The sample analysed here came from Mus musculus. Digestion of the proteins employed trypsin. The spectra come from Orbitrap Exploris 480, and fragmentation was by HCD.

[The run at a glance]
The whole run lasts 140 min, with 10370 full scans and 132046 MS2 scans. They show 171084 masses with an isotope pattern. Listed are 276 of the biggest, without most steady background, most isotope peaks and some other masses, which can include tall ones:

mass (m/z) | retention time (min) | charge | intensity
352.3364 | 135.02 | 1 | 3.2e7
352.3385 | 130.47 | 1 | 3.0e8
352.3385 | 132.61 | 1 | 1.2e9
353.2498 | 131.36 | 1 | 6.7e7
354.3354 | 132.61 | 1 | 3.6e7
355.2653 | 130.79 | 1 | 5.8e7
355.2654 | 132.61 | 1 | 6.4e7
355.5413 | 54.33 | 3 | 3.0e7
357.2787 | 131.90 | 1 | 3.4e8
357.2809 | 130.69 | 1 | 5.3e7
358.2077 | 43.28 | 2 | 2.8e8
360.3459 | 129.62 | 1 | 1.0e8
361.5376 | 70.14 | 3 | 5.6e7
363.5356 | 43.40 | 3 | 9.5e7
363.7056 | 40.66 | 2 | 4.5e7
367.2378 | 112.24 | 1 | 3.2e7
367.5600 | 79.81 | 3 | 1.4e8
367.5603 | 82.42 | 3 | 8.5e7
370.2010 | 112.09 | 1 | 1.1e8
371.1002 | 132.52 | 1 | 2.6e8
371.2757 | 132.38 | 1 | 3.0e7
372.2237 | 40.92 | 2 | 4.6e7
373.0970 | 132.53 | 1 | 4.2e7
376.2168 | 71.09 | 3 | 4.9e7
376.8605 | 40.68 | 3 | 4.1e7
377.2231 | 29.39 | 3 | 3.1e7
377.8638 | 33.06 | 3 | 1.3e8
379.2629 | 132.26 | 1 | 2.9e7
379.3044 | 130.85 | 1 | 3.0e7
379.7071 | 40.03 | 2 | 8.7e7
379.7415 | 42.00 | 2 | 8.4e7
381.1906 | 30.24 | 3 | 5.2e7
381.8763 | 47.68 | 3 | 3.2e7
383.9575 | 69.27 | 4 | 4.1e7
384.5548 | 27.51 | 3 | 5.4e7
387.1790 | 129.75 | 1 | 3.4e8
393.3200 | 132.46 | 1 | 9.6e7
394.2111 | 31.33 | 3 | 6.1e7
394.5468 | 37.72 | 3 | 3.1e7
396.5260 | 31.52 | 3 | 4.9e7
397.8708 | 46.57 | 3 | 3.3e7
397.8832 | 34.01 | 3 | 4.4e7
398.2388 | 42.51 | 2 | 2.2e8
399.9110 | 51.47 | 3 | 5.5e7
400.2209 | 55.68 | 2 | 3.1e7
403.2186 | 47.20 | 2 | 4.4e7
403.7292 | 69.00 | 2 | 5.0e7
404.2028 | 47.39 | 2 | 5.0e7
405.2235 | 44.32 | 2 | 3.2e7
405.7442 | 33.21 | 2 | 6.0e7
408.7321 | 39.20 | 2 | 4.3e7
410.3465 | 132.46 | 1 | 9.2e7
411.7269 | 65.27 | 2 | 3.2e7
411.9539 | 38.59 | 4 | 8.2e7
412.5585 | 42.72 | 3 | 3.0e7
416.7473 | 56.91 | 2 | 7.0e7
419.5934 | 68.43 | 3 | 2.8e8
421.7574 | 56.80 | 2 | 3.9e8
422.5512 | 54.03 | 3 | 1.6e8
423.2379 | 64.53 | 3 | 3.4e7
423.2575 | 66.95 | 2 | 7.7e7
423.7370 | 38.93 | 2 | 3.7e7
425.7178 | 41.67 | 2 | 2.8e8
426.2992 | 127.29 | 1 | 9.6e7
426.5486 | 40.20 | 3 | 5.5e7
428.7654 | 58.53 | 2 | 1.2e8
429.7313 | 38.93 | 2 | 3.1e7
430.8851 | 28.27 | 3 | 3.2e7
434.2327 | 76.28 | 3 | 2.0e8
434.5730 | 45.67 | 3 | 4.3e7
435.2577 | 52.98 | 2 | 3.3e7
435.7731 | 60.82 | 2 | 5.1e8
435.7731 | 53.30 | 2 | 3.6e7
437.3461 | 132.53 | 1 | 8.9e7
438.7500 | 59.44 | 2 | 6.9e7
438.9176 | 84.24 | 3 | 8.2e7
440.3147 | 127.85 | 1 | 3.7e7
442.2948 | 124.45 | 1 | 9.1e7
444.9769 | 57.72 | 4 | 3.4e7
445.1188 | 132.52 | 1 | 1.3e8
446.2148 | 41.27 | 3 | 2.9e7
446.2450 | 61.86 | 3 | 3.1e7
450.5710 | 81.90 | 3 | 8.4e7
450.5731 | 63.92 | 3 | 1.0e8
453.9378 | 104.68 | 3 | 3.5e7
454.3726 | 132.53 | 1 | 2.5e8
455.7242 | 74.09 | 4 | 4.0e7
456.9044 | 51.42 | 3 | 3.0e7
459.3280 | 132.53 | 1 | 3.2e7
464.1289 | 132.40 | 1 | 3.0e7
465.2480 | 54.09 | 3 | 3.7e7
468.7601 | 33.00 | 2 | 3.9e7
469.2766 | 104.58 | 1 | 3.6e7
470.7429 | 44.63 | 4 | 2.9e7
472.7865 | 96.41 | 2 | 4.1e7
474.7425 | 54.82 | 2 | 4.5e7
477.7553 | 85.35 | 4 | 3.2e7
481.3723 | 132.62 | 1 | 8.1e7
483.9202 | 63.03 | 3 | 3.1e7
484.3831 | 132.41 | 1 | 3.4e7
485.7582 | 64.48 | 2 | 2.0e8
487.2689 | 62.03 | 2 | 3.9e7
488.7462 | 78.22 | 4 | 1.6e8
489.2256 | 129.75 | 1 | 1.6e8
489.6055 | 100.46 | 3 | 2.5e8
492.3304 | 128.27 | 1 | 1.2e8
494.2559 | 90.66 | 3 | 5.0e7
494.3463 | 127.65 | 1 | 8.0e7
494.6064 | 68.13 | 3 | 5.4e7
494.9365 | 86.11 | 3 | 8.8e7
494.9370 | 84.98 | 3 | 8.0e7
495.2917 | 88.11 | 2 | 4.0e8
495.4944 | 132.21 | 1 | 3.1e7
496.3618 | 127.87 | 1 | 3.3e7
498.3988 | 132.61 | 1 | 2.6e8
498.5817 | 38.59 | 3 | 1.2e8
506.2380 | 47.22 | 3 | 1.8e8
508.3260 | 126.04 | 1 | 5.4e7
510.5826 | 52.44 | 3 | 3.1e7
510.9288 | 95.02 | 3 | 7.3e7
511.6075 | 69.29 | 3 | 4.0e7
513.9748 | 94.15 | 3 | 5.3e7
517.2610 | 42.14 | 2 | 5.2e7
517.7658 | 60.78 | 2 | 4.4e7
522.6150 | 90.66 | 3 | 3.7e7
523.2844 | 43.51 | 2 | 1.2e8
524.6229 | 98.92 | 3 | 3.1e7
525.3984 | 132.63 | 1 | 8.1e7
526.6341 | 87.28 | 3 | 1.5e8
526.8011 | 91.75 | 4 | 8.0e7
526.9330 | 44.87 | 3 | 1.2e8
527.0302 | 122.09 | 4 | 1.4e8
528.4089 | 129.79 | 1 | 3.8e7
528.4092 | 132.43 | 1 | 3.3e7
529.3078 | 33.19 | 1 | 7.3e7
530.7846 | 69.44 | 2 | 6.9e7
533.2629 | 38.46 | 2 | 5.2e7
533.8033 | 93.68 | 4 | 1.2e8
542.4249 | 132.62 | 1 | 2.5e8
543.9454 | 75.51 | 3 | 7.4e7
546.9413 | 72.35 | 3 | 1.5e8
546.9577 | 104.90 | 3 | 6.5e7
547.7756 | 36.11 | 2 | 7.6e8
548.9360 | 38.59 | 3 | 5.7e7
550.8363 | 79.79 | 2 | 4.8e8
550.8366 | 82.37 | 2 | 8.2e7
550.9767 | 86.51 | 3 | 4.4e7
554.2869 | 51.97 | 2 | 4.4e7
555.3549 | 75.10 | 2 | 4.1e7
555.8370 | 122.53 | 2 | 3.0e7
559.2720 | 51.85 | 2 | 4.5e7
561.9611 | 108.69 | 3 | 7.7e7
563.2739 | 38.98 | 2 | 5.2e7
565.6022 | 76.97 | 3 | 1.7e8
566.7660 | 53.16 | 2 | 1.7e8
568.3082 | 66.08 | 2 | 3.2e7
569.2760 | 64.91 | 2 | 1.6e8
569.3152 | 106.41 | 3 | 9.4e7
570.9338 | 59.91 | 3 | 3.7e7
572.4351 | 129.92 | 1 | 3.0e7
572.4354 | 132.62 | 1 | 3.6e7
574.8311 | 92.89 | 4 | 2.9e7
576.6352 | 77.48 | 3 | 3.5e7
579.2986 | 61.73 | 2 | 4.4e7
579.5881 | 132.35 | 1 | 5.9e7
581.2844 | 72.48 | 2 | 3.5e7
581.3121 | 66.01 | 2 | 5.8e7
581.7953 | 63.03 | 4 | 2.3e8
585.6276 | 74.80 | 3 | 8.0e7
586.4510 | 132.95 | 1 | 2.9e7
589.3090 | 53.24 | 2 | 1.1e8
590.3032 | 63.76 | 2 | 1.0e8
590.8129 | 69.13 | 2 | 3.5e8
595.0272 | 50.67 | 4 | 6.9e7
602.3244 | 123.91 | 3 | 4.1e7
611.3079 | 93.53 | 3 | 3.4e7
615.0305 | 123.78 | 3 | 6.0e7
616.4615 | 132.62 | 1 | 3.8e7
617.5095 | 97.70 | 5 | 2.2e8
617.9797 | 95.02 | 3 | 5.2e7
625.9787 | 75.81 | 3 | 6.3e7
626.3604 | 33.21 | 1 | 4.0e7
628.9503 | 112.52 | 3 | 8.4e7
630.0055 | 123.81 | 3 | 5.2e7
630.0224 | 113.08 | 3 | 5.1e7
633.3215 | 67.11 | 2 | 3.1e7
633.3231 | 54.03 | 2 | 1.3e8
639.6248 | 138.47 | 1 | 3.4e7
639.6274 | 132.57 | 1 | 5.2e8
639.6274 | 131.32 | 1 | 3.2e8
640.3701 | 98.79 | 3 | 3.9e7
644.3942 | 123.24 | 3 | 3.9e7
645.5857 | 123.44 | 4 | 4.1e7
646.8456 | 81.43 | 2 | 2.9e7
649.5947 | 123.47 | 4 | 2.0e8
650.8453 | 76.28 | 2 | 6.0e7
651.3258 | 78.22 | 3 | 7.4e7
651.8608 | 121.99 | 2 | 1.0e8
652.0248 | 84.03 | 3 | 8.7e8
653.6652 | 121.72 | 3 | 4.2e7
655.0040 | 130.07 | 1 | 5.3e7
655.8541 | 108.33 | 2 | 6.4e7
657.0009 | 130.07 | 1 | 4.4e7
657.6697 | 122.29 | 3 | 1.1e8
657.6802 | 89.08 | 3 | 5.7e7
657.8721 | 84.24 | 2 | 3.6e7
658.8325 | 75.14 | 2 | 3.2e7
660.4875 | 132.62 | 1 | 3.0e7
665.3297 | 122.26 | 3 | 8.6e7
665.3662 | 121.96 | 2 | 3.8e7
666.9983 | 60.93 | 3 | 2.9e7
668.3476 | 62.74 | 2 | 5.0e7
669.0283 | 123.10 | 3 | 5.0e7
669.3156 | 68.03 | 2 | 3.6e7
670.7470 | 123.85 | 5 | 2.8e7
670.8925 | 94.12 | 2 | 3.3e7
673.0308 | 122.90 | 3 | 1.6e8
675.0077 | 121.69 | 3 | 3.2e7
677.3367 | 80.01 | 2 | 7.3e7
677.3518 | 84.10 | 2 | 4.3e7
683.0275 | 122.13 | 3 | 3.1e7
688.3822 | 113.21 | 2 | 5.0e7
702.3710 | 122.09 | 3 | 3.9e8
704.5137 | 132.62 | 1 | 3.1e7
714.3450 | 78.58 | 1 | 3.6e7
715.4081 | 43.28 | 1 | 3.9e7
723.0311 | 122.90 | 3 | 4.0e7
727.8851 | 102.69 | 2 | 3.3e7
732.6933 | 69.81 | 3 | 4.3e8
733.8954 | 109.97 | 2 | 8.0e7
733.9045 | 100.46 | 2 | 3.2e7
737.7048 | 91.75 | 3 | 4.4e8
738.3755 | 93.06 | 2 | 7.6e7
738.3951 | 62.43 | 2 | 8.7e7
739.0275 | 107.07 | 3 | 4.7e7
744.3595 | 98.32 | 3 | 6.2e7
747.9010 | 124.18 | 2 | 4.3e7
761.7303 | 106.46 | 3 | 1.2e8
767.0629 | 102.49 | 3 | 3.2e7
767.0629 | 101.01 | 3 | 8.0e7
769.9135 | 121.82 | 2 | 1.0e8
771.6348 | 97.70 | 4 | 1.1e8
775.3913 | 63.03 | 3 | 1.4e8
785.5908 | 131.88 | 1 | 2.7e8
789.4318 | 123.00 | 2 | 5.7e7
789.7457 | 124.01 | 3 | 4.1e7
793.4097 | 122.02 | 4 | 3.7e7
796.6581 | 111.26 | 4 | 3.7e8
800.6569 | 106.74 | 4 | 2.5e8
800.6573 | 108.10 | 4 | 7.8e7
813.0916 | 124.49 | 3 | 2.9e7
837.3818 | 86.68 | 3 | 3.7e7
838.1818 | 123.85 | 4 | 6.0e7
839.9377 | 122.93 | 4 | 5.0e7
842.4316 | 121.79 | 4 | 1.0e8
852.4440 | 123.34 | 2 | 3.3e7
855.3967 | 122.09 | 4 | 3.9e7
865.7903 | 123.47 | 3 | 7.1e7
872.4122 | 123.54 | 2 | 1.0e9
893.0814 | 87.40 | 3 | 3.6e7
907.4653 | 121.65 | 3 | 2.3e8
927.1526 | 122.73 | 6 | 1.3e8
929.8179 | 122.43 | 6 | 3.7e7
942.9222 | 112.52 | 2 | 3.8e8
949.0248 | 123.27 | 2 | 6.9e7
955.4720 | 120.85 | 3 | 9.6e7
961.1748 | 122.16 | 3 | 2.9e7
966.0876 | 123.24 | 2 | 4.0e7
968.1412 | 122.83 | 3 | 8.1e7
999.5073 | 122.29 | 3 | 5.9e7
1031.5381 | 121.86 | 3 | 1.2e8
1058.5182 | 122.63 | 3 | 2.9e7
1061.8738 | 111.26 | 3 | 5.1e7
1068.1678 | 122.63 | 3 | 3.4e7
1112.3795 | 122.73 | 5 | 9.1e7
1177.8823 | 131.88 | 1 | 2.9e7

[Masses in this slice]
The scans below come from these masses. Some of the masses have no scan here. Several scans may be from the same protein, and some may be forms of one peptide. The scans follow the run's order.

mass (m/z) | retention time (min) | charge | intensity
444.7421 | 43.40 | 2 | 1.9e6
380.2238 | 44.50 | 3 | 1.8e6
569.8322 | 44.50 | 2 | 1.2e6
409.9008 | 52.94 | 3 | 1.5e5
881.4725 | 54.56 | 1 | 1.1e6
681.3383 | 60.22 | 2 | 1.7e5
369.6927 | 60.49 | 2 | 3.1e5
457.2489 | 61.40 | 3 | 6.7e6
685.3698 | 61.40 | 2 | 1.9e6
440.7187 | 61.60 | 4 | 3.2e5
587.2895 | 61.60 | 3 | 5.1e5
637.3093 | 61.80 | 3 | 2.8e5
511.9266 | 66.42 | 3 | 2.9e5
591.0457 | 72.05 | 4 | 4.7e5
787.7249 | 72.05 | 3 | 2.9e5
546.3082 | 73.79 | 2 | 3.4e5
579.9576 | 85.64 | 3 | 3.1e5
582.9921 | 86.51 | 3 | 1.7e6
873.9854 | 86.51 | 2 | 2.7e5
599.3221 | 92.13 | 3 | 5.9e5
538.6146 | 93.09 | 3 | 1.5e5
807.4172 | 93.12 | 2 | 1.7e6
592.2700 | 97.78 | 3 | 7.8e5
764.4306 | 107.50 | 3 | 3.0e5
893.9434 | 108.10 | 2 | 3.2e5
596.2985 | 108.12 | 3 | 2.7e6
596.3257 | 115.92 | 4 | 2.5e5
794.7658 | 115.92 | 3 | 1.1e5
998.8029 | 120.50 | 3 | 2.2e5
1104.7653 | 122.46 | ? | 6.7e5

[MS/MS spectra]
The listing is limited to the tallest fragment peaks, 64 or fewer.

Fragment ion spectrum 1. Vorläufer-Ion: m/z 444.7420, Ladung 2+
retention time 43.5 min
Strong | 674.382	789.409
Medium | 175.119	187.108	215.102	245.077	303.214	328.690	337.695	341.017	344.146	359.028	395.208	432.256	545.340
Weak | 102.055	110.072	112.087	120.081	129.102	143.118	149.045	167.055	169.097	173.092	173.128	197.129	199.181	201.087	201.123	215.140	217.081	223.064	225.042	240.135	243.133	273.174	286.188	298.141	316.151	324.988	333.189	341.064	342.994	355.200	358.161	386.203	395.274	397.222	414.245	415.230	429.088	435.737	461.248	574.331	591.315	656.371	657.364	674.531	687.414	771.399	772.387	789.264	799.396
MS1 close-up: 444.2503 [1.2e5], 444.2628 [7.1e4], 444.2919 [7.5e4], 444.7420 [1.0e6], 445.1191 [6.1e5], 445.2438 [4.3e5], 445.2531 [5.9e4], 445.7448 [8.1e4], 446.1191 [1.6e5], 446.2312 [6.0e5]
Proposed peptide: VDELERK
Chance of being right: 0.99
Close rivals: n/a
Source protein: Outer dense fiber protein 2 (Odf2, A3KGV1) (or a close relative)
What each peak is: {"Imm-E": 102.06, "Imm-R-NH3": 112.09, "y_1-H2O": 129.10, "a_2": 187.11, "b_2": 215.10, "internal-EL-CO": 215.14, "internal-DE-CO": 217.08, "internal-EL": 243.13, "internal-DE": 245.08, "y_4^2+": 273.17, "y_2-NH3": 286.19, "y_2": 303.21, "a_3": 316.15, "y_5-H2O^2+": 328.69, "y_5^2+": 337.70, "b_3": 344.15, "internal-DEL": 358.16, "y_6-H2O^2+": 386.20, "y_6^2+": 395.21, "y_3-H2O": 414.25, "y_3-NH3": 415.23, "y_3": 432.26, "precursor-H2O^2+": 435.74, "y_4": 545.34, "y_5-H2O": 656.37, "y_5": 674.38, "y_6-H2O": 771.40, "y_6-NH3": 772.39, "y_6": 789.41}
Likely interfering peptide: EALLQASR (2+, m/z 444.25): y_1 175.12, b_2 201.09, y_3 333.19, y_4 461.25, y_5 574.33, y_6 687.41

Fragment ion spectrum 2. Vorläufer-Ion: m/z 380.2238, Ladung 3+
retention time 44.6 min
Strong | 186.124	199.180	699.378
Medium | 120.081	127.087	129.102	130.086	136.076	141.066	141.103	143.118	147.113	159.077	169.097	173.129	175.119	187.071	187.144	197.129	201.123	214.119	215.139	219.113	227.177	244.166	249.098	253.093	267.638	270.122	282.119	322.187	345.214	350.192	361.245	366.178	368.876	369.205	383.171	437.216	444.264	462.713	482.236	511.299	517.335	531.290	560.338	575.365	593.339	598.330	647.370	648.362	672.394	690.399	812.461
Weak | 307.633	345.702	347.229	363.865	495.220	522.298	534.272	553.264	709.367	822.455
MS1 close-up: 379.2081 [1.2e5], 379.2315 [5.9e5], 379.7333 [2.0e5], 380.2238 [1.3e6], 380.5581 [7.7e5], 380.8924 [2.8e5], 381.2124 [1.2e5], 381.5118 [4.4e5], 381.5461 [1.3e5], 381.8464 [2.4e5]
Proposed peptide: NVLLTSGHVAK
Chance of being right: 0.99
Close rivals: n/a
Source protein: Macrophage colony-stimulating factor 1 receptor (Csf1r, P09581)
What each peak is: {"y_1-H2O": 129.10, "y_1-NH3": 130.09, "y_1": 147.11, "a_2": 186.12, "y_2-NH3": 201.12, "b_2": 214.12, "internal-SGH": 282.12, "y_7^2+": 350.19, "y_5": 511.30, "y_6": 598.33, "y_7": 699.38, "y_8": 812.46}

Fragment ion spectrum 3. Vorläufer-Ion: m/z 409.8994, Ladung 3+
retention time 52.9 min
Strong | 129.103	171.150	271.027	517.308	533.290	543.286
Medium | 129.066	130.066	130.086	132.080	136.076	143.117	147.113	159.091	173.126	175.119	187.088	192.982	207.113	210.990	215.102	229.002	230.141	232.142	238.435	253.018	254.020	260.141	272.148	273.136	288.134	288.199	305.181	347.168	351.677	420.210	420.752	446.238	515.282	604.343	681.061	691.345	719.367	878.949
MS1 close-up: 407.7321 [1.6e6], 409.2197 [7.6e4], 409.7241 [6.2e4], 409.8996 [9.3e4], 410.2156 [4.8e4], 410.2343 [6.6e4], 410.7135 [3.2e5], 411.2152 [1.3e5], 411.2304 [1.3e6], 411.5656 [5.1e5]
Proposed peptide: VVPGGKFPVDGR
Chance of being right: 0.99
Close rivals: n/a
Source protein: Copper-transporting ATPase 1 (Atp7a, Q64430)
What each peak is: {"a_2": 171.15, "y_1": 175.12, "y_2": 232.14, "y_5^2+": 272.15, "y_3": 347.17, "y_4": 446.24, "y_10^2+": 515.28, "y_5": 543.29}

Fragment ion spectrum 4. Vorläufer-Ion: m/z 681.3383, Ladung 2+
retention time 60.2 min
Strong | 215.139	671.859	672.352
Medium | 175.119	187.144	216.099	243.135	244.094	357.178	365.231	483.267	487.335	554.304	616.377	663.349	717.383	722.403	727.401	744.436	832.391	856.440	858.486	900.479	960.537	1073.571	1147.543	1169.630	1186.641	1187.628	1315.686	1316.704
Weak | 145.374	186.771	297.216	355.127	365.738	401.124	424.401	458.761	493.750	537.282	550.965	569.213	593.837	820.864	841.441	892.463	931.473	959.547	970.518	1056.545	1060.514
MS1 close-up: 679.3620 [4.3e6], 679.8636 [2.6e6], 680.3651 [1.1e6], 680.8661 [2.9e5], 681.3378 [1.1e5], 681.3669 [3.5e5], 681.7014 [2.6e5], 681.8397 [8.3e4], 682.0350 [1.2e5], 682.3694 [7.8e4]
Proposed peptide: TLSEVDYAPGPGR
Chance of being right: 0.99
Close rivals: n/a
Source protein: Phosphatidylinositol 3,4,5-trisphosphate 5-phosphatase 2 (Inppl1, Q6P549)
What each peak is: {"y_1": 175.12, "a_2": 187.14, "b_2": 215.14, "y_5": 483.27, "y_6-NH3": 537.28, "y_6": 554.30, "y_8": 832.39, "y_9": 931.47, "y_10": 1060.51, "y_11": 1147.54}
Likely interfering peptide: IENELKEINTNQEALKR (3+, m/z 681.37): b_2 243.14, b_3 357.18, y_4 487.34, y_5 616.38, b_6 727.40, y_6 744.44, b_7 856.44, y_7 858.49, y_9 1073.57

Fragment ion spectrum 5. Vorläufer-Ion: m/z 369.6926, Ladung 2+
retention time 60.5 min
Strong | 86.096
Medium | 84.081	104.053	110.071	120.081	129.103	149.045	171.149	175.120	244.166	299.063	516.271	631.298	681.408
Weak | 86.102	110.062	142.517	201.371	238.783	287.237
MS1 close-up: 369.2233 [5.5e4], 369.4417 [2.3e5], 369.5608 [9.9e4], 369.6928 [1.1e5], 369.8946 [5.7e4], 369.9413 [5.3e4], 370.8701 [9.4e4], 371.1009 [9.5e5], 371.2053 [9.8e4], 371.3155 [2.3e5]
Proposed peptide: KGYAGDK
Chance of being right: 0.60
Close rivals: n/a
Source protein: Laminin subunit alpha-1 (Lama1, P19137), if the peptide is right
What each peak is: {"Imm-K-NH3": 84.08, "y_1-H2O": 129.10}

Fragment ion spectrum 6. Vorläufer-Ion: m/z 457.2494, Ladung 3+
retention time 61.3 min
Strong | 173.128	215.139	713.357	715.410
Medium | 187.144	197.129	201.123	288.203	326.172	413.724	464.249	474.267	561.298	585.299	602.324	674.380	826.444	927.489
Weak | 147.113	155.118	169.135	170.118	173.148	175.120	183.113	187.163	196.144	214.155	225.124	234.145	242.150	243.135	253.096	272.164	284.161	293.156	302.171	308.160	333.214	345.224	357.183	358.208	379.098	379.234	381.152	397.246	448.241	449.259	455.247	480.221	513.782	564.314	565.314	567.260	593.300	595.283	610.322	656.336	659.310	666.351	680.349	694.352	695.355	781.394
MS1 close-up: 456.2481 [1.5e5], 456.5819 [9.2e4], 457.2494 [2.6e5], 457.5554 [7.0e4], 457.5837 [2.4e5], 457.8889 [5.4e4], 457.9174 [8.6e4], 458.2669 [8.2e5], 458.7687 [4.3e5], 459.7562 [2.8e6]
Proposed peptide: EITVTLGAHDVSK
Chance of being right: 0.99
Close rivals: n/a
Source protein: Mast cell protease 4 (Mcpt4, P21812) (or a close relative)
What each peak is: {"y_1": 147.11, "a_2": 215.14, "b_2-H2O": 225.12, "y_2": 234.15, "internal-LGA": 242.15, "b_2": 243.14, "internal-TVT-H2O": 284.16, "y_5^2+": 293.16, "internal-TVT": 302.17, "b_3-H2O": 326.17, "y_3": 333.21, "y_7^2+": 357.18, "internal-GAHD": 381.15, "y_8^2+": 413.72, "y_4": 448.24, "y_9-H2O^2+": 455.25, "y_9^2+": 464.25, "y_10^2+": 513.78, "y_11^2+": 564.31, "y_5": 585.30, "y_6": 656.34, "y_7-H2O": 695.36, "y_7": 713.36, "y_8": 826.44, "y_9": 927.49}

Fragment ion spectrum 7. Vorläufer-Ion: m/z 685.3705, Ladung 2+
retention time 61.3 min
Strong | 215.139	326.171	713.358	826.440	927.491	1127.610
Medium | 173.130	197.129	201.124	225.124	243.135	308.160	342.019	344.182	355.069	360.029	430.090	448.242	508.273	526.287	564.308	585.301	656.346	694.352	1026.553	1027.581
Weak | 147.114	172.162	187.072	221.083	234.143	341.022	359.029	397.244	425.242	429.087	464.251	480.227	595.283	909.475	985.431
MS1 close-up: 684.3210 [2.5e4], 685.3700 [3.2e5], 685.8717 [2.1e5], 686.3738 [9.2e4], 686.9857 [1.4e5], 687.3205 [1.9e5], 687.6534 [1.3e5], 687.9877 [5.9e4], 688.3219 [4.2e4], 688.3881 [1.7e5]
Same neutral mass as scan 6, in a different charge state and at about the same time. Shared peaks include that scan's y_4, y_5, y_6, y_7, y_8, y_9, y_9^2+ and y_11^2+.
Proposed peptide: EITVTLGAHDVSK
Chance of being right: 0.99
Close rivals: n/a
Source protein: Mast cell protease 4 (Mcpt4, P21812) (or a close relative)
What each peak is: {"y_1": 147.11, "internal-TV-CO": 173.13, "internal-TV": 201.12, "a_2": 215.14, "b_2-H2O": 225.12, "y_2": 234.14, "b_2": 243.14, "b_3-H2O": 326.17, "b_3": 344.18, "b_4-H2O": 425.24, "y_4": 448.24, "y_9^2+": 464.25, "b_5-H2O": 526.29, "y_11^2+": 564.31, "y_5": 585.30, "y_6": 656.35, "y_7": 713.36, "y_8": 826.44, "y_9-H2O": 909.48, "y_9": 927.49, "y_10": 1026.55, "y_11": 1127.61}

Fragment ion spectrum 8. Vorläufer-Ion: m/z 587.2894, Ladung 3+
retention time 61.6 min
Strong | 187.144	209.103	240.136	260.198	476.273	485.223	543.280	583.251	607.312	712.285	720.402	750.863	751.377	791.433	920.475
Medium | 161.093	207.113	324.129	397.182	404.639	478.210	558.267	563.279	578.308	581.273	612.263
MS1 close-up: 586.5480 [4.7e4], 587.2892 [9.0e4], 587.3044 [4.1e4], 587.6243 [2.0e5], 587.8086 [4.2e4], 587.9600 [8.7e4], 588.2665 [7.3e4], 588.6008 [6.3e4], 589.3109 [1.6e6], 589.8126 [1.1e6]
Proposed peptide: STAHADEKEALMSELK
Chance of being right: 0.99
Close rivals: n/a
Source protein: Macrophage colony-stimulating factor 1 receptor (Csf1r, P09581)
What each peak is: {"a_2": 161.09, "internal-AH": 209.10, "y_2": 260.20, "internal-HAD": 324.13, "b_4": 397.18, "y_4": 476.27, "b_9^2+": 485.22, "b_6": 583.25, "y_5": 607.31, "b_7": 712.29, "y_6": 720.40, "y_13^2+": 750.86, "y_7": 791.43, "y_8": 920.48}

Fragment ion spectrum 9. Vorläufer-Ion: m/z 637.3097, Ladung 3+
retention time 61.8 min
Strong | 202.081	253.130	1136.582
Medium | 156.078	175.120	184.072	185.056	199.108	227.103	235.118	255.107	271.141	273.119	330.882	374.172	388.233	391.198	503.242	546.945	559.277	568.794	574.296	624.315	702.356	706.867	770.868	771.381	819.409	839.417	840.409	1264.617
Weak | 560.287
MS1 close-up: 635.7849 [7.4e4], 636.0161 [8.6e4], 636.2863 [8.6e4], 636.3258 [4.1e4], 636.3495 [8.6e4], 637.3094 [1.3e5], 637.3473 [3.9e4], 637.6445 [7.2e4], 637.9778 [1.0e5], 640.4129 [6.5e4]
Proposed peptide: NSAPEFQPSLHQADNVR
Chance of being right: 0.99
Close rivals: n/a
Source protein: CREB-regulated transcription coactivator 3 (Crtc3, Q91X84)
What each peak is: {"y_1": 175.12, "b_2-H2O": 184.07, "b_2-NH3": 185.06, "internal-PE-CO": 199.11, "b_2": 202.08, "internal-PE": 227.10, "b_3-H2O": 255.11, "b_3": 273.12, "internal-PEF": 374.17, "y_3": 388.23, "y_10-NH3^2+": 560.29, "y_10^2+": 568.79, "y_5": 574.30, "y_11-NH3^2+": 624.32, "y_6": 702.36, "y_13^2+": 770.87, "y_14^2+": 819.41, "y_7": 839.42, "y_10": 1136.58, "y_11": 1264.62}

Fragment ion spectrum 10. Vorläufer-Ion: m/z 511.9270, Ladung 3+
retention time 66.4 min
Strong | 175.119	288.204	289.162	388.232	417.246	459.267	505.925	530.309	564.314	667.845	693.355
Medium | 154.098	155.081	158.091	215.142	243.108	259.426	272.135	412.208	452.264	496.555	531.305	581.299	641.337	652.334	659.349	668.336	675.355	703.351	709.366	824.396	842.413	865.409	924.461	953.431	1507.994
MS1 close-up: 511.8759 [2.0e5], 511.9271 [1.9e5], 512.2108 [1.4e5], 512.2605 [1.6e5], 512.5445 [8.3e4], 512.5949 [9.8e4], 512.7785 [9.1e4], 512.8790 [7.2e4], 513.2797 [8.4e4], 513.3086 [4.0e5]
Proposed peptide: QALREAGDEFELR
Chance of being right: 0.99
Close rivals: n/a
Source protein: Bcl-2-like protein 1 (Bcl2l1, Q64373)
What each peak is: {"y_1-NH3": 158.09, "y_1": 175.12, "y_2": 288.20, "b_8-H2O^2+": 412.21, "y_3": 417.25, "b_4-NH3": 452.26, "precursor-H2O^3+": 505.93, "y_4": 564.31, "b_5-NH3": 581.30, "b_6-NH3": 652.33, "y_11^2+": 667.85, "y_5-H2O": 675.36, "y_5": 693.36, "y_12^2+": 703.35, "b_7-NH3": 709.37, "b_8-NH3": 824.40, "y_7": 865.41, "b_9-NH3": 953.43}

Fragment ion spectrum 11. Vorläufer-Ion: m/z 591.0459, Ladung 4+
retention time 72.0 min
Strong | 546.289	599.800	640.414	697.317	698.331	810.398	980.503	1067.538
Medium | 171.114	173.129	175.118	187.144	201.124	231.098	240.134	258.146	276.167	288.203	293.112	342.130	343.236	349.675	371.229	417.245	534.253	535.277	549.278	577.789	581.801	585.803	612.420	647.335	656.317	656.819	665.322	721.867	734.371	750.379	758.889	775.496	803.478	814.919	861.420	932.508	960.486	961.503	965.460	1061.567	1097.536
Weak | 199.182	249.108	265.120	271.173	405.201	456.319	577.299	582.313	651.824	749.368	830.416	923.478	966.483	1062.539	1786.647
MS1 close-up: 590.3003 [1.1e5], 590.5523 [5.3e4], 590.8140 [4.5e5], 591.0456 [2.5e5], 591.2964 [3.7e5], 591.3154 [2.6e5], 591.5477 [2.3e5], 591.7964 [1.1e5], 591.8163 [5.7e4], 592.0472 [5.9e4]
Proposed peptide: LGQYRNEVHTMLGQSTEEIR
Chance of being right: 0.99
Close rivals: n/a
Source protein: Apolipoprotein E (Apoe, P08226)
What each peak is: {"b_2": 171.11, "y_1": 175.12, "a_3": 271.17, "y_2": 288.20, "y_3": 417.25, "y_4": 546.29, "b_9^2+": 549.28, "b_10^2+": 599.80, "y_5": 647.34, "b_11-H2O^2+": 656.32, "b_11-NH3^2+": 656.82, "b_11^2+": 665.32, "b_12^2+": 721.87, "y_6": 734.37, "b_13^2+": 750.38, "b_7": 861.42, "b_8": 960.49, "b_9": 1097.54}
Likely interfering peptide: ISGLIYEETR (2+, m/z 590.81): b_2 201.12, b_3 258.15, y_2 276.17, b_4 371.23, y_4 534.25, y_5 697.32, y_6 810.40, y_7 923.48, y_8 980.50, y_9 1067.54

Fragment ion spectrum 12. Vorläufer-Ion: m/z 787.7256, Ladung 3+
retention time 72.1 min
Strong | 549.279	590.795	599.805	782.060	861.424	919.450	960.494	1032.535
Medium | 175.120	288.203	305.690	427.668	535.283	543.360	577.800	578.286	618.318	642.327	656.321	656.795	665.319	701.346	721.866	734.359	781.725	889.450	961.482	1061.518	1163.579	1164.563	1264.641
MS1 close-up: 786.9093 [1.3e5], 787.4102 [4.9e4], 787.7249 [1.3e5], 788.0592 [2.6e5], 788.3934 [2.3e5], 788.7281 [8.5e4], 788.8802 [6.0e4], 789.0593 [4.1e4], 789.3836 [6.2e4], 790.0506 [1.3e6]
Same neutral mass as scan 11, in a different charge state and at about the same time. Shared peaks include that scan's b_8, b_9^2+, b_10^2+, b_11^2+, b_12^2+, y_1, y_2 and y_6.
Proposed peptide: LGQYRNEVHTMLGQSTEEIR
Chance of being right: 0.90
Close rivals: n/a
Source protein: Apolipoprotein E (Apoe, P08226)
What each peak is: {"y_1": 175.12, "y_2": 288.20, "b_9^2+": 549.28, "b_10-H2O^2+": 590.80, "b_10^2+": 599.81, "b_11-H2O^2+": 656.32, "b_11^2+": 665.32, "y_12^2+": 701.35, "b_12^2+": 721.87, "y_6": 734.36, "precursor-H2O^3+": 781.73, "precursor-NH3^3+": 782.06, "b_7": 861.42, "y_8": 919.45, "b_8": 960.49, "y_9": 1032.54, "y_10": 1163.58, "y_11": 1264.64}

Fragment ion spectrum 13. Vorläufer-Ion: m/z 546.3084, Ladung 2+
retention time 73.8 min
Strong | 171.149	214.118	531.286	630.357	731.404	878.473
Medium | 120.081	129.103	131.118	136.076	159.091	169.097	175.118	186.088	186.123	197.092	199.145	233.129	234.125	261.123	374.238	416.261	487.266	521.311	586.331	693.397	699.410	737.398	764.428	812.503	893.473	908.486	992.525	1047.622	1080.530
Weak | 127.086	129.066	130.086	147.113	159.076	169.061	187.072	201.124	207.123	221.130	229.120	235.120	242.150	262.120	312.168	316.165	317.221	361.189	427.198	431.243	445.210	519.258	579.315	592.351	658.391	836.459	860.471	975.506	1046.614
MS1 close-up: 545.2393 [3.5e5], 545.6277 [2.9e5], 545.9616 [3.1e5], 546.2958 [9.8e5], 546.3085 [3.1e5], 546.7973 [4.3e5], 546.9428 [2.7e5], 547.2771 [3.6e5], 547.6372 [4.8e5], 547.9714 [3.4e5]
Proposed peptide: VVEATAFGLGK
Chance of being right: 0.99
Close rivals: n/a
Source protein: Macrophage colony-stimulating factor 1 receptor (Csf1r, P09581)
What each peak is: {"Imm-F": 120.08, "y_1-H2O": 129.10, "y_1-NH3": 130.09, "y_1": 147.11, "a_2": 171.15, "y_2-H2O": 186.12, "b_2": 199.15, "y_3": 317.22, "y_4": 374.24, "y_5": 521.31, "y_6": 592.35, "y_7": 693.40, "y_8": 764.43, "y_9": 893.47, "y_10-NH3": 975.51, "y_10": 992.53}
Likely interfering peptide: LQM[Oxidation]EAPHIIVGTPGR (3+, m/z 545.63): y_1 175.12, b_2 242.15, y_5 487.27, y_6 586.33, y_8 812.50, y_10 1046.61

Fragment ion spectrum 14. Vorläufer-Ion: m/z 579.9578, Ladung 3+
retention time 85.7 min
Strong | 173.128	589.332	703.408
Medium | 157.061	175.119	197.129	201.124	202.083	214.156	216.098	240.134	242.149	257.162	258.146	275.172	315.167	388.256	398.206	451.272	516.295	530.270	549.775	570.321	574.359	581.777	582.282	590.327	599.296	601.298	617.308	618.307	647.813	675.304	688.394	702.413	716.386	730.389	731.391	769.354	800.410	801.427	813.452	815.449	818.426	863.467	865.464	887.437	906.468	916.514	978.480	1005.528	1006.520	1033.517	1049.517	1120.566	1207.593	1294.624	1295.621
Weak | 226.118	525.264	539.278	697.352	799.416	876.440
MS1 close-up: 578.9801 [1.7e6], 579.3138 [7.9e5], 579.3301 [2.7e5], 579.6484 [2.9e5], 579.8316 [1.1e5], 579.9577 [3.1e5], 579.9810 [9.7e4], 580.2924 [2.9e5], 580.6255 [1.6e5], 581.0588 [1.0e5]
Proposed peptide: SLGSVSSAADFHQYLR
Chance of being right: 0.99
Close rivals: n/a
Source protein: cGMP-inhibited 3',5'-cyclic phosphodiesterase 3B (Pde3b, Q61409)
What each peak is: {"a_2": 173.13, "y_1": 175.12, "b_2": 201.12, "b_3-H2O": 240.13, "b_3": 258.15, "y_3": 451.27, "y_8^2+": 525.26, "b_7": 618.31, "y_11^2+": 647.81, "y_12^2+": 697.35, "y_5": 716.39, "y_6": 863.47, "y_7": 978.48, "y_8": 1049.52, "y_9": 1120.57, "y_10": 1207.59, "y_11": 1294.62, "y_11 13C": 1295.62}

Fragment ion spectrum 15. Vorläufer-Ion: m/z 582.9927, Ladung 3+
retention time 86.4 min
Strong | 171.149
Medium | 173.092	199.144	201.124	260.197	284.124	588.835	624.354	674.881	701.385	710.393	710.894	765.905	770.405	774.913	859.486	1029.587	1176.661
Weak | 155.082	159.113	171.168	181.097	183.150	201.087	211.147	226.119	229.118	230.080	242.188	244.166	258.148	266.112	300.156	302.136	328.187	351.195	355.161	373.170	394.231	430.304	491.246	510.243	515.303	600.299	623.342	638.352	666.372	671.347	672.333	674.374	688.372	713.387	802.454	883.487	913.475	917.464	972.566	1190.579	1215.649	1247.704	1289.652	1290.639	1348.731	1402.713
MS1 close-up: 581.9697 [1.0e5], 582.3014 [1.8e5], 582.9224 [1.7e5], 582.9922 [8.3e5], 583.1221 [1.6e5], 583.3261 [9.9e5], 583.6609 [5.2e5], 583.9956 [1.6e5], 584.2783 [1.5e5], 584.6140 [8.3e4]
Against scan 13, this peptide measures about 655.35 Da heavier. Shared peaks include that scan's b_2. Shifted by that mass: that scan's y_1 to 802.45 (y_7 here), y_3 to 972.57 (y_9 here), y_4 to 1029.59 (y_10 here), y_5 to 1176.66 (y_11 here), y_6 to 1247.70 (y_12 here).
Proposed peptide: VVEATAFGLGKEDAVLK
Chance of being right: 0.99
Close rivals: n/a
Source protein: Macrophage colony-stimulating factor 1 receptor (Csf1r, P09581)
What each peak is: {"internal-AT-H2O": 155.08, "a_2": 171.15, "internal-AT": 173.09, "b_2": 199.14, "internal-EA": 201.09, "internal-VE-CO": 201.12, "internal-VE": 229.12, "y_2-H2O": 242.19, "y_2": 260.20, "internal-EAT-H2O": 284.12, "internal-VEA": 300.16, "internal-EAT": 302.14, "b_3": 328.19, "internal-KED-H2O": 355.16, "internal-KED": 373.17, "y_4": 430.30, "y_10^2+": 515.30, "y_11^2+": 588.84, "y_12^2+": 624.35, "y_13-NH3^2+": 666.37, "y_6": 674.37, "y_13^2+": 674.88, "y_14-H2O^2+": 701.39, "y_14^2+": 710.39, "y_14^2+ 13C": 710.89, "y_15-H2O^2+": 765.91, "y_15^2+": 774.91, "y_7": 802.45, "y_8": 859.49, "y_9": 972.57, "y_10": 1029.59, "y_11": 1176.66, "y_12": 1247.70, "y_13": 1348.73}

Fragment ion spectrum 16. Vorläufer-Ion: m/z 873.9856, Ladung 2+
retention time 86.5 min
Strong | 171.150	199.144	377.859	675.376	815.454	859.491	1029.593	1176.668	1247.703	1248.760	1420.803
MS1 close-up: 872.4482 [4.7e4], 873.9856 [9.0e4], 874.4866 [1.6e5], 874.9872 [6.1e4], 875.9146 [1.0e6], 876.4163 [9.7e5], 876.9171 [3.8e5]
The same neutral mass as scan 15, at another charge and at about the same time. The peaks in common include scan 15's b_2, y_8, y_10, y_11 and y_12.
Proposed peptide: VVEATAFGLGKEDAVLK
Chance of being right: 0.90
Close rivals: n/a
Source protein: Macrophage colony-stimulating factor 1 receptor (Csf1r, P09581)
What each peak is: {"a_2": 171.15, "b_2": 199.14, "y_16-H2O^2+": 815.45, "y_8": 859.49, "y_10": 1029.59, "y_11": 1176.67, "y_12": 1247.70}

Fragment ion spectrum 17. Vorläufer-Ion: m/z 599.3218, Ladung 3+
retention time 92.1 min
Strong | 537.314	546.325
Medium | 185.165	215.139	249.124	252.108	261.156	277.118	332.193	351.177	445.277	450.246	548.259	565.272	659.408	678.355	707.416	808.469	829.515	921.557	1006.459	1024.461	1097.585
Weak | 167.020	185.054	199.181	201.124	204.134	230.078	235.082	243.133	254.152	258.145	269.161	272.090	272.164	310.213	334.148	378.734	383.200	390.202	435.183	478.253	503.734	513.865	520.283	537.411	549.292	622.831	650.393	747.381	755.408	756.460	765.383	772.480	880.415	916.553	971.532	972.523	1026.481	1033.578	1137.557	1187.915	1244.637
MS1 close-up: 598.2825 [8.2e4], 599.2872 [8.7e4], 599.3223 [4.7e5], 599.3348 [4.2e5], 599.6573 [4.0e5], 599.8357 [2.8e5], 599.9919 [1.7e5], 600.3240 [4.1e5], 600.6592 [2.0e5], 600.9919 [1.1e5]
Proposed peptide: NHVVDISDSGLITIAGGK
Chance of being right: 0.99
Close rivals: n/a
Source protein: Glycerol-3-phosphate dehydrogenase, mitochondrial (Gpd2, Q64521)
What each peak is: {"internal-IS": 201.12, "y_2": 204.13, "internal-IT": 215.14, "b_2-NH3": 235.08, "b_2": 252.11, "internal-SGL": 258.15, "y_3": 261.16, "y_4": 332.19, "b_3-NH3": 334.15, "b_3": 351.18, "b_7^2+": 383.20, "y_5": 445.28, "b_4": 450.25, "b_10-H2O^2+": 503.73, "y_6": 546.33, "b_5": 565.27, "y_7": 659.41, "b_6": 678.36, "b_7-H2O": 747.38, "b_7": 765.38, "y_9": 829.52, "b_8": 880.42, "y_10": 916.55, "b_10-H2O": 1006.46, "b_10": 1024.46, "b_11": 1137.56}

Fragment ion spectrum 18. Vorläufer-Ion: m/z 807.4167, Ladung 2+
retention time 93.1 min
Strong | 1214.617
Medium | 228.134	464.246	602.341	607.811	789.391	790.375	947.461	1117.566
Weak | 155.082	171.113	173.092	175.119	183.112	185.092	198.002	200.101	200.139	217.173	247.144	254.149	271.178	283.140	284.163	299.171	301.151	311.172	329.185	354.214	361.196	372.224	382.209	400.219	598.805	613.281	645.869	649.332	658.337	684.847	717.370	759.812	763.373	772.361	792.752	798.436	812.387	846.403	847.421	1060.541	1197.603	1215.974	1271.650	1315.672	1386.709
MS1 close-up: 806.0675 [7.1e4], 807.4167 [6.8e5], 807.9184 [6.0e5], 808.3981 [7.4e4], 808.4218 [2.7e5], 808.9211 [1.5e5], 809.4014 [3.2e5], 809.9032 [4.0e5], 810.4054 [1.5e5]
Proposed peptide: AGVATPGLTEDQLWR
Chance of being right: 0.99
Close rivals: n/a
Source protein: Sideroflexin-3 (Sfxn3, Q91V61)
What each peak is: {"internal-PG": 155.08, "internal-VA": 171.11, "internal-AT": 173.09, "y_1": 175.12, "a_3": 200.14, "b_3": 228.13, "a_4": 271.18, "b_4": 299.17, "internal-GVAT": 329.19, "y_2": 361.20, "a_5": 372.22, "b_5-H2O": 382.21, "b_5": 400.22, "y_10-H2O^2+": 598.81, "y_4": 602.34, "y_10^2+": 607.81, "internal-PGLTED": 613.28, "y_11-H2O^2+": 649.33, "y_11^2+": 658.34, "y_12-H2O^2+": 684.85, "y_5": 717.37, "y_6": 846.40, "y_7": 947.46, "y_8": 1060.54, "y_9": 1117.57, "y_10-NH3": 1197.60, "y_10": 1214.62, "y_11": 1315.67, "y_12": 1386.71}

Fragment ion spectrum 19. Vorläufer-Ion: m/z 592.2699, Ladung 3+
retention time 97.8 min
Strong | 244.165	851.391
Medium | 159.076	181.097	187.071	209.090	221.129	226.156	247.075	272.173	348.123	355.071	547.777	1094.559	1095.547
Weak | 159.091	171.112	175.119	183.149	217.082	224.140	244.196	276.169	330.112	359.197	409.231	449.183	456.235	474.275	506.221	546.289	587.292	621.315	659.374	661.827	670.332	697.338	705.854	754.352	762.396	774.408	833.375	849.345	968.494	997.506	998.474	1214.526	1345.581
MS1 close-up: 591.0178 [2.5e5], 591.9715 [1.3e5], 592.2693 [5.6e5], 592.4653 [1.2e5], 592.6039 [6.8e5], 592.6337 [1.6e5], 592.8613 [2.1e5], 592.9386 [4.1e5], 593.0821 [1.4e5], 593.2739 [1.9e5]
Proposed peptide: GEMDTFPTFKFDDPK
Chance of being right: 0.90
Close rivals: n/a
Source protein: ATP synthase peripheral stalk subunit F6, mitochondrial (Atp5pf, P97450)
What each peak is: {"a_2": 159.08, "b_2": 187.07, "y_2-H2O": 226.16, "y_2": 244.17, "internal-MDT-H2O": 330.11, "internal-MDT": 348.12, "y_3": 359.20, "internal-PTFK": 474.28, "y_9^2+": 547.78, "y_10^2+": 621.32, "y_8": 997.51, "y_9": 1094.56}

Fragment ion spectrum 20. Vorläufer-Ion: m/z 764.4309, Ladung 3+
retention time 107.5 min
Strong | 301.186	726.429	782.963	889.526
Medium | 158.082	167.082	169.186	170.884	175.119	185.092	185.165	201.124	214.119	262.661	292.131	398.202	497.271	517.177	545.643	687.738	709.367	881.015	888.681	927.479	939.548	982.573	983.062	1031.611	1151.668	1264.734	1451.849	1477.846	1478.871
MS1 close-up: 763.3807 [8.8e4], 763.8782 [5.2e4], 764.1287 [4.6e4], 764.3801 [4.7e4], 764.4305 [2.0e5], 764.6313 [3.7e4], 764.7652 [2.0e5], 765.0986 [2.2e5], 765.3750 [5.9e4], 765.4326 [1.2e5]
Proposed peptide: ETPSVNVIPLPRPSDFIKPGK
Chance of being right: 0.90
Close rivals: n/a
Source protein: Mast cell protease 4 (Mcpt4, P21812)
What each peak is: {"internal-PS-H2O": 167.08, "internal-PS": 185.09, "internal-VN": 214.12, "y_3": 301.19, "internal-PSVNV": 497.27, "y_19^3+": 687.74, "b_7-H2O": 709.37, "y_13^2+": 726.43, "y_14^2+": 782.96, "y_16-NH3^2+": 881.02, "y_16^2+": 889.53, "y_18^2+": 982.57, "y_13": 1451.85}

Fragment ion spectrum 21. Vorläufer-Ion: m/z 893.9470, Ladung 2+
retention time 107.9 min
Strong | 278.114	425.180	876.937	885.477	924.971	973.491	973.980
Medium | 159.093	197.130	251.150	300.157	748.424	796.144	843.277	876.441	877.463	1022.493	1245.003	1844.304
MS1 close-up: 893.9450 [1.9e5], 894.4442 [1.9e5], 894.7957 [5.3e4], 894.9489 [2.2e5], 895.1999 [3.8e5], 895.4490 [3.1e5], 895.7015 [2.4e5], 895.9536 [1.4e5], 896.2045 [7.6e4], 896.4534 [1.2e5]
Proposed peptide: YNFYSNLHDIM[Oxidation]LLK
Chance of being right: 0.90
Close rivals: n/a
Source protein: Mast cell protease 4 (Mcpt4, P21812)
What each peak is: {"b_2": 278.11, "b_3": 425.18, "y_6": 748.42, "y_7": 885.48}

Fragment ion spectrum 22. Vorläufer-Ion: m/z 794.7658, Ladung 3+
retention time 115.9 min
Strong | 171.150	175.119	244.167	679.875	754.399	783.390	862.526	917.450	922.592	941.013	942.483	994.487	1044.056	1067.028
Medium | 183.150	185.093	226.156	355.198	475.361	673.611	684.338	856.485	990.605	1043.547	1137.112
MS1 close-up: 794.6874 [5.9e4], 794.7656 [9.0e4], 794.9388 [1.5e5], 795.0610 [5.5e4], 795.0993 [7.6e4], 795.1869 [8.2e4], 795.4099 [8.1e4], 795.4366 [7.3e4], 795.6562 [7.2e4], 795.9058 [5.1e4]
Proposed peptide: SPIGFPDTTDFLTKPNIILHR
Chance of being right: 0.90
Close rivals: n/a
Source protein: cGMP-inhibited 3',5'-cyclic phosphodiesterase 3B (Pde3b, Q61409)
What each peak is: {"y_1": 175.12, "b_2": 185.09, "b_4": 355.20, "y_7": 862.53, "y_16^2+": 941.01, "y_8": 990.61}

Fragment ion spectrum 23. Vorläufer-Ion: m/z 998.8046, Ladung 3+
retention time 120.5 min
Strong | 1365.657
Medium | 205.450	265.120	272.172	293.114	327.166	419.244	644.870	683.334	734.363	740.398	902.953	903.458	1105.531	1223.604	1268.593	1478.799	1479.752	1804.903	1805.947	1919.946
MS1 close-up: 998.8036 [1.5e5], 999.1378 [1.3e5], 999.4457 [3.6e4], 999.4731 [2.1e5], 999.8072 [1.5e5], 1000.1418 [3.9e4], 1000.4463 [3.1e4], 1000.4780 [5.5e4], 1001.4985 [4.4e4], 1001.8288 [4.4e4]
Proposed peptide: YEGNSYTFIDPTQLPYNEKWEFPR
Chance of being right: 0.90
Close rivals: n/a
Source protein: Macrophage colony-stimulating factor 1 receptor (Csf1r, P09581)
What each peak is: {"a_2": 265.12, "y_2": 272.17, "b_2": 293.11, "internal-PTQ": 327.17, "y_3": 419.24, "y_10^2+": 683.33, "y_5": 734.36, "y_14^2+": 902.95, "y_14^2+ 13C": 903.46, "y_8": 1105.53, "y_9": 1268.59, "y_10": 1365.66, "y_14": 1804.90, "y_15": 1919.95}

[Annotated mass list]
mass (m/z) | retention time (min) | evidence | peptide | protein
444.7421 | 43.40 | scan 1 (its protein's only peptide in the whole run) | VDELERK | Odf2 (or a close relative) (rests on one peptide)
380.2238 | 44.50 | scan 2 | NVLLTSGHVAK | Csf1r
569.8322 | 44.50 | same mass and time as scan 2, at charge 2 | NVLLTSGHVAK | Csf1r
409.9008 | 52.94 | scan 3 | VVPGGKFPVDGR | Atp7a
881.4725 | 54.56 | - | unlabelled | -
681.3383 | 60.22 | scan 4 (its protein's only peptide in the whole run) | TLSEVDYAPGPGR | Inppl1 (rests on one peptide)
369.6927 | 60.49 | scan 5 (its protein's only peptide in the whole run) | KGYAGDK (uncertain) | Lama1, if the peptide is right (rests on one peptide)
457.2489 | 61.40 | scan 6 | EITVTLGAHDVSK | Mcpt4 (or a close relative)
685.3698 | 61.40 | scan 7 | EITVTLGAHDVSK | Mcpt4 (or a close relative)
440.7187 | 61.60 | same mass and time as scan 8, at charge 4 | STAHADEKEALMSELK | Csf1r
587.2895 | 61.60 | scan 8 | STAHADEKEALMSELK | Csf1r
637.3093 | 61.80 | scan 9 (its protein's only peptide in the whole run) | NSAPEFQPSLHQADNVR | Crtc3 (rests on one peptide)
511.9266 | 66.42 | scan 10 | QALREAGDEFELR | Bcl2l1
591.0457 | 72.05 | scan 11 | LGQYRNEVHTMLGQSTEEIR | Apoe
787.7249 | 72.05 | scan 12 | LGQYRNEVHTMLGQSTEEIR | Apoe
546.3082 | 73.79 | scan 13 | VVEATAFGLGK | Csf1r
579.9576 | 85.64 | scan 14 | SLGSVSSAADFHQYLR | Pde3b
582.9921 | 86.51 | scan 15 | VVEATAFGLGKEDAVLK | Csf1r
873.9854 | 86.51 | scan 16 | VVEATAFGLGKEDAVLK | Csf1r
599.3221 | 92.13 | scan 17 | NHVVDISDSGLITIAGGK | Gpd2
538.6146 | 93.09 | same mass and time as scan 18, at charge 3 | AGVATPGLTEDQLWR | Sfxn3
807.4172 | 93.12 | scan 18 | AGVATPGLTEDQLWR | Sfxn3
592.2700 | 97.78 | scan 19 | GEMDTFPTFKFDDPK | Atp5pf
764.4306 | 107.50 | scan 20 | ETPSVNVIPLPRPSDFIKPGK | Mcpt4
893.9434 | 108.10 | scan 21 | YNFYSNLHDIM[Oxidation]LLK | Mcpt4
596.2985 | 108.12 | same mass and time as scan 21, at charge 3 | YNFYSNLHDIM[Oxidation]LLK | Mcpt4
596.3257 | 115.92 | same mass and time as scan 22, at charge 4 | SPIGFPDTTDFLTKPNIILHR | Pde3b
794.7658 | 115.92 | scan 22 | SPIGFPDTTDFLTKPNIILHR | Pde3b
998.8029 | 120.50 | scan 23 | YEGNSYTFIDPTQLPYNEKWEFPR | Csf1r
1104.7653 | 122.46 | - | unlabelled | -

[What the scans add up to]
- Scans 2, 8, 13, 15, 16 and 23: 5 peptides of Macrophage colony-stimulating factor 1 receptor (Csf1r, P09581). These scans cover residues 554-577, 594-610, 618-633 and 781-791 of its 977 residues.
- Scans 6, 7, 20 and 21: 3 peptides of Mast cell protease 4 (Mcpt4, P21812). These scans cover residues 70-82, 101-114 and 121-141 of its 246 residues. 1 of the peptides could also come from a close relative.
- Scans 14 and 22: 2 peptides of cGMP-inhibited 3',5'-cyclic phosphodiesterase 3B (Pde3b, Q61409). These scans cover residues 512-548 of its 1100 residues.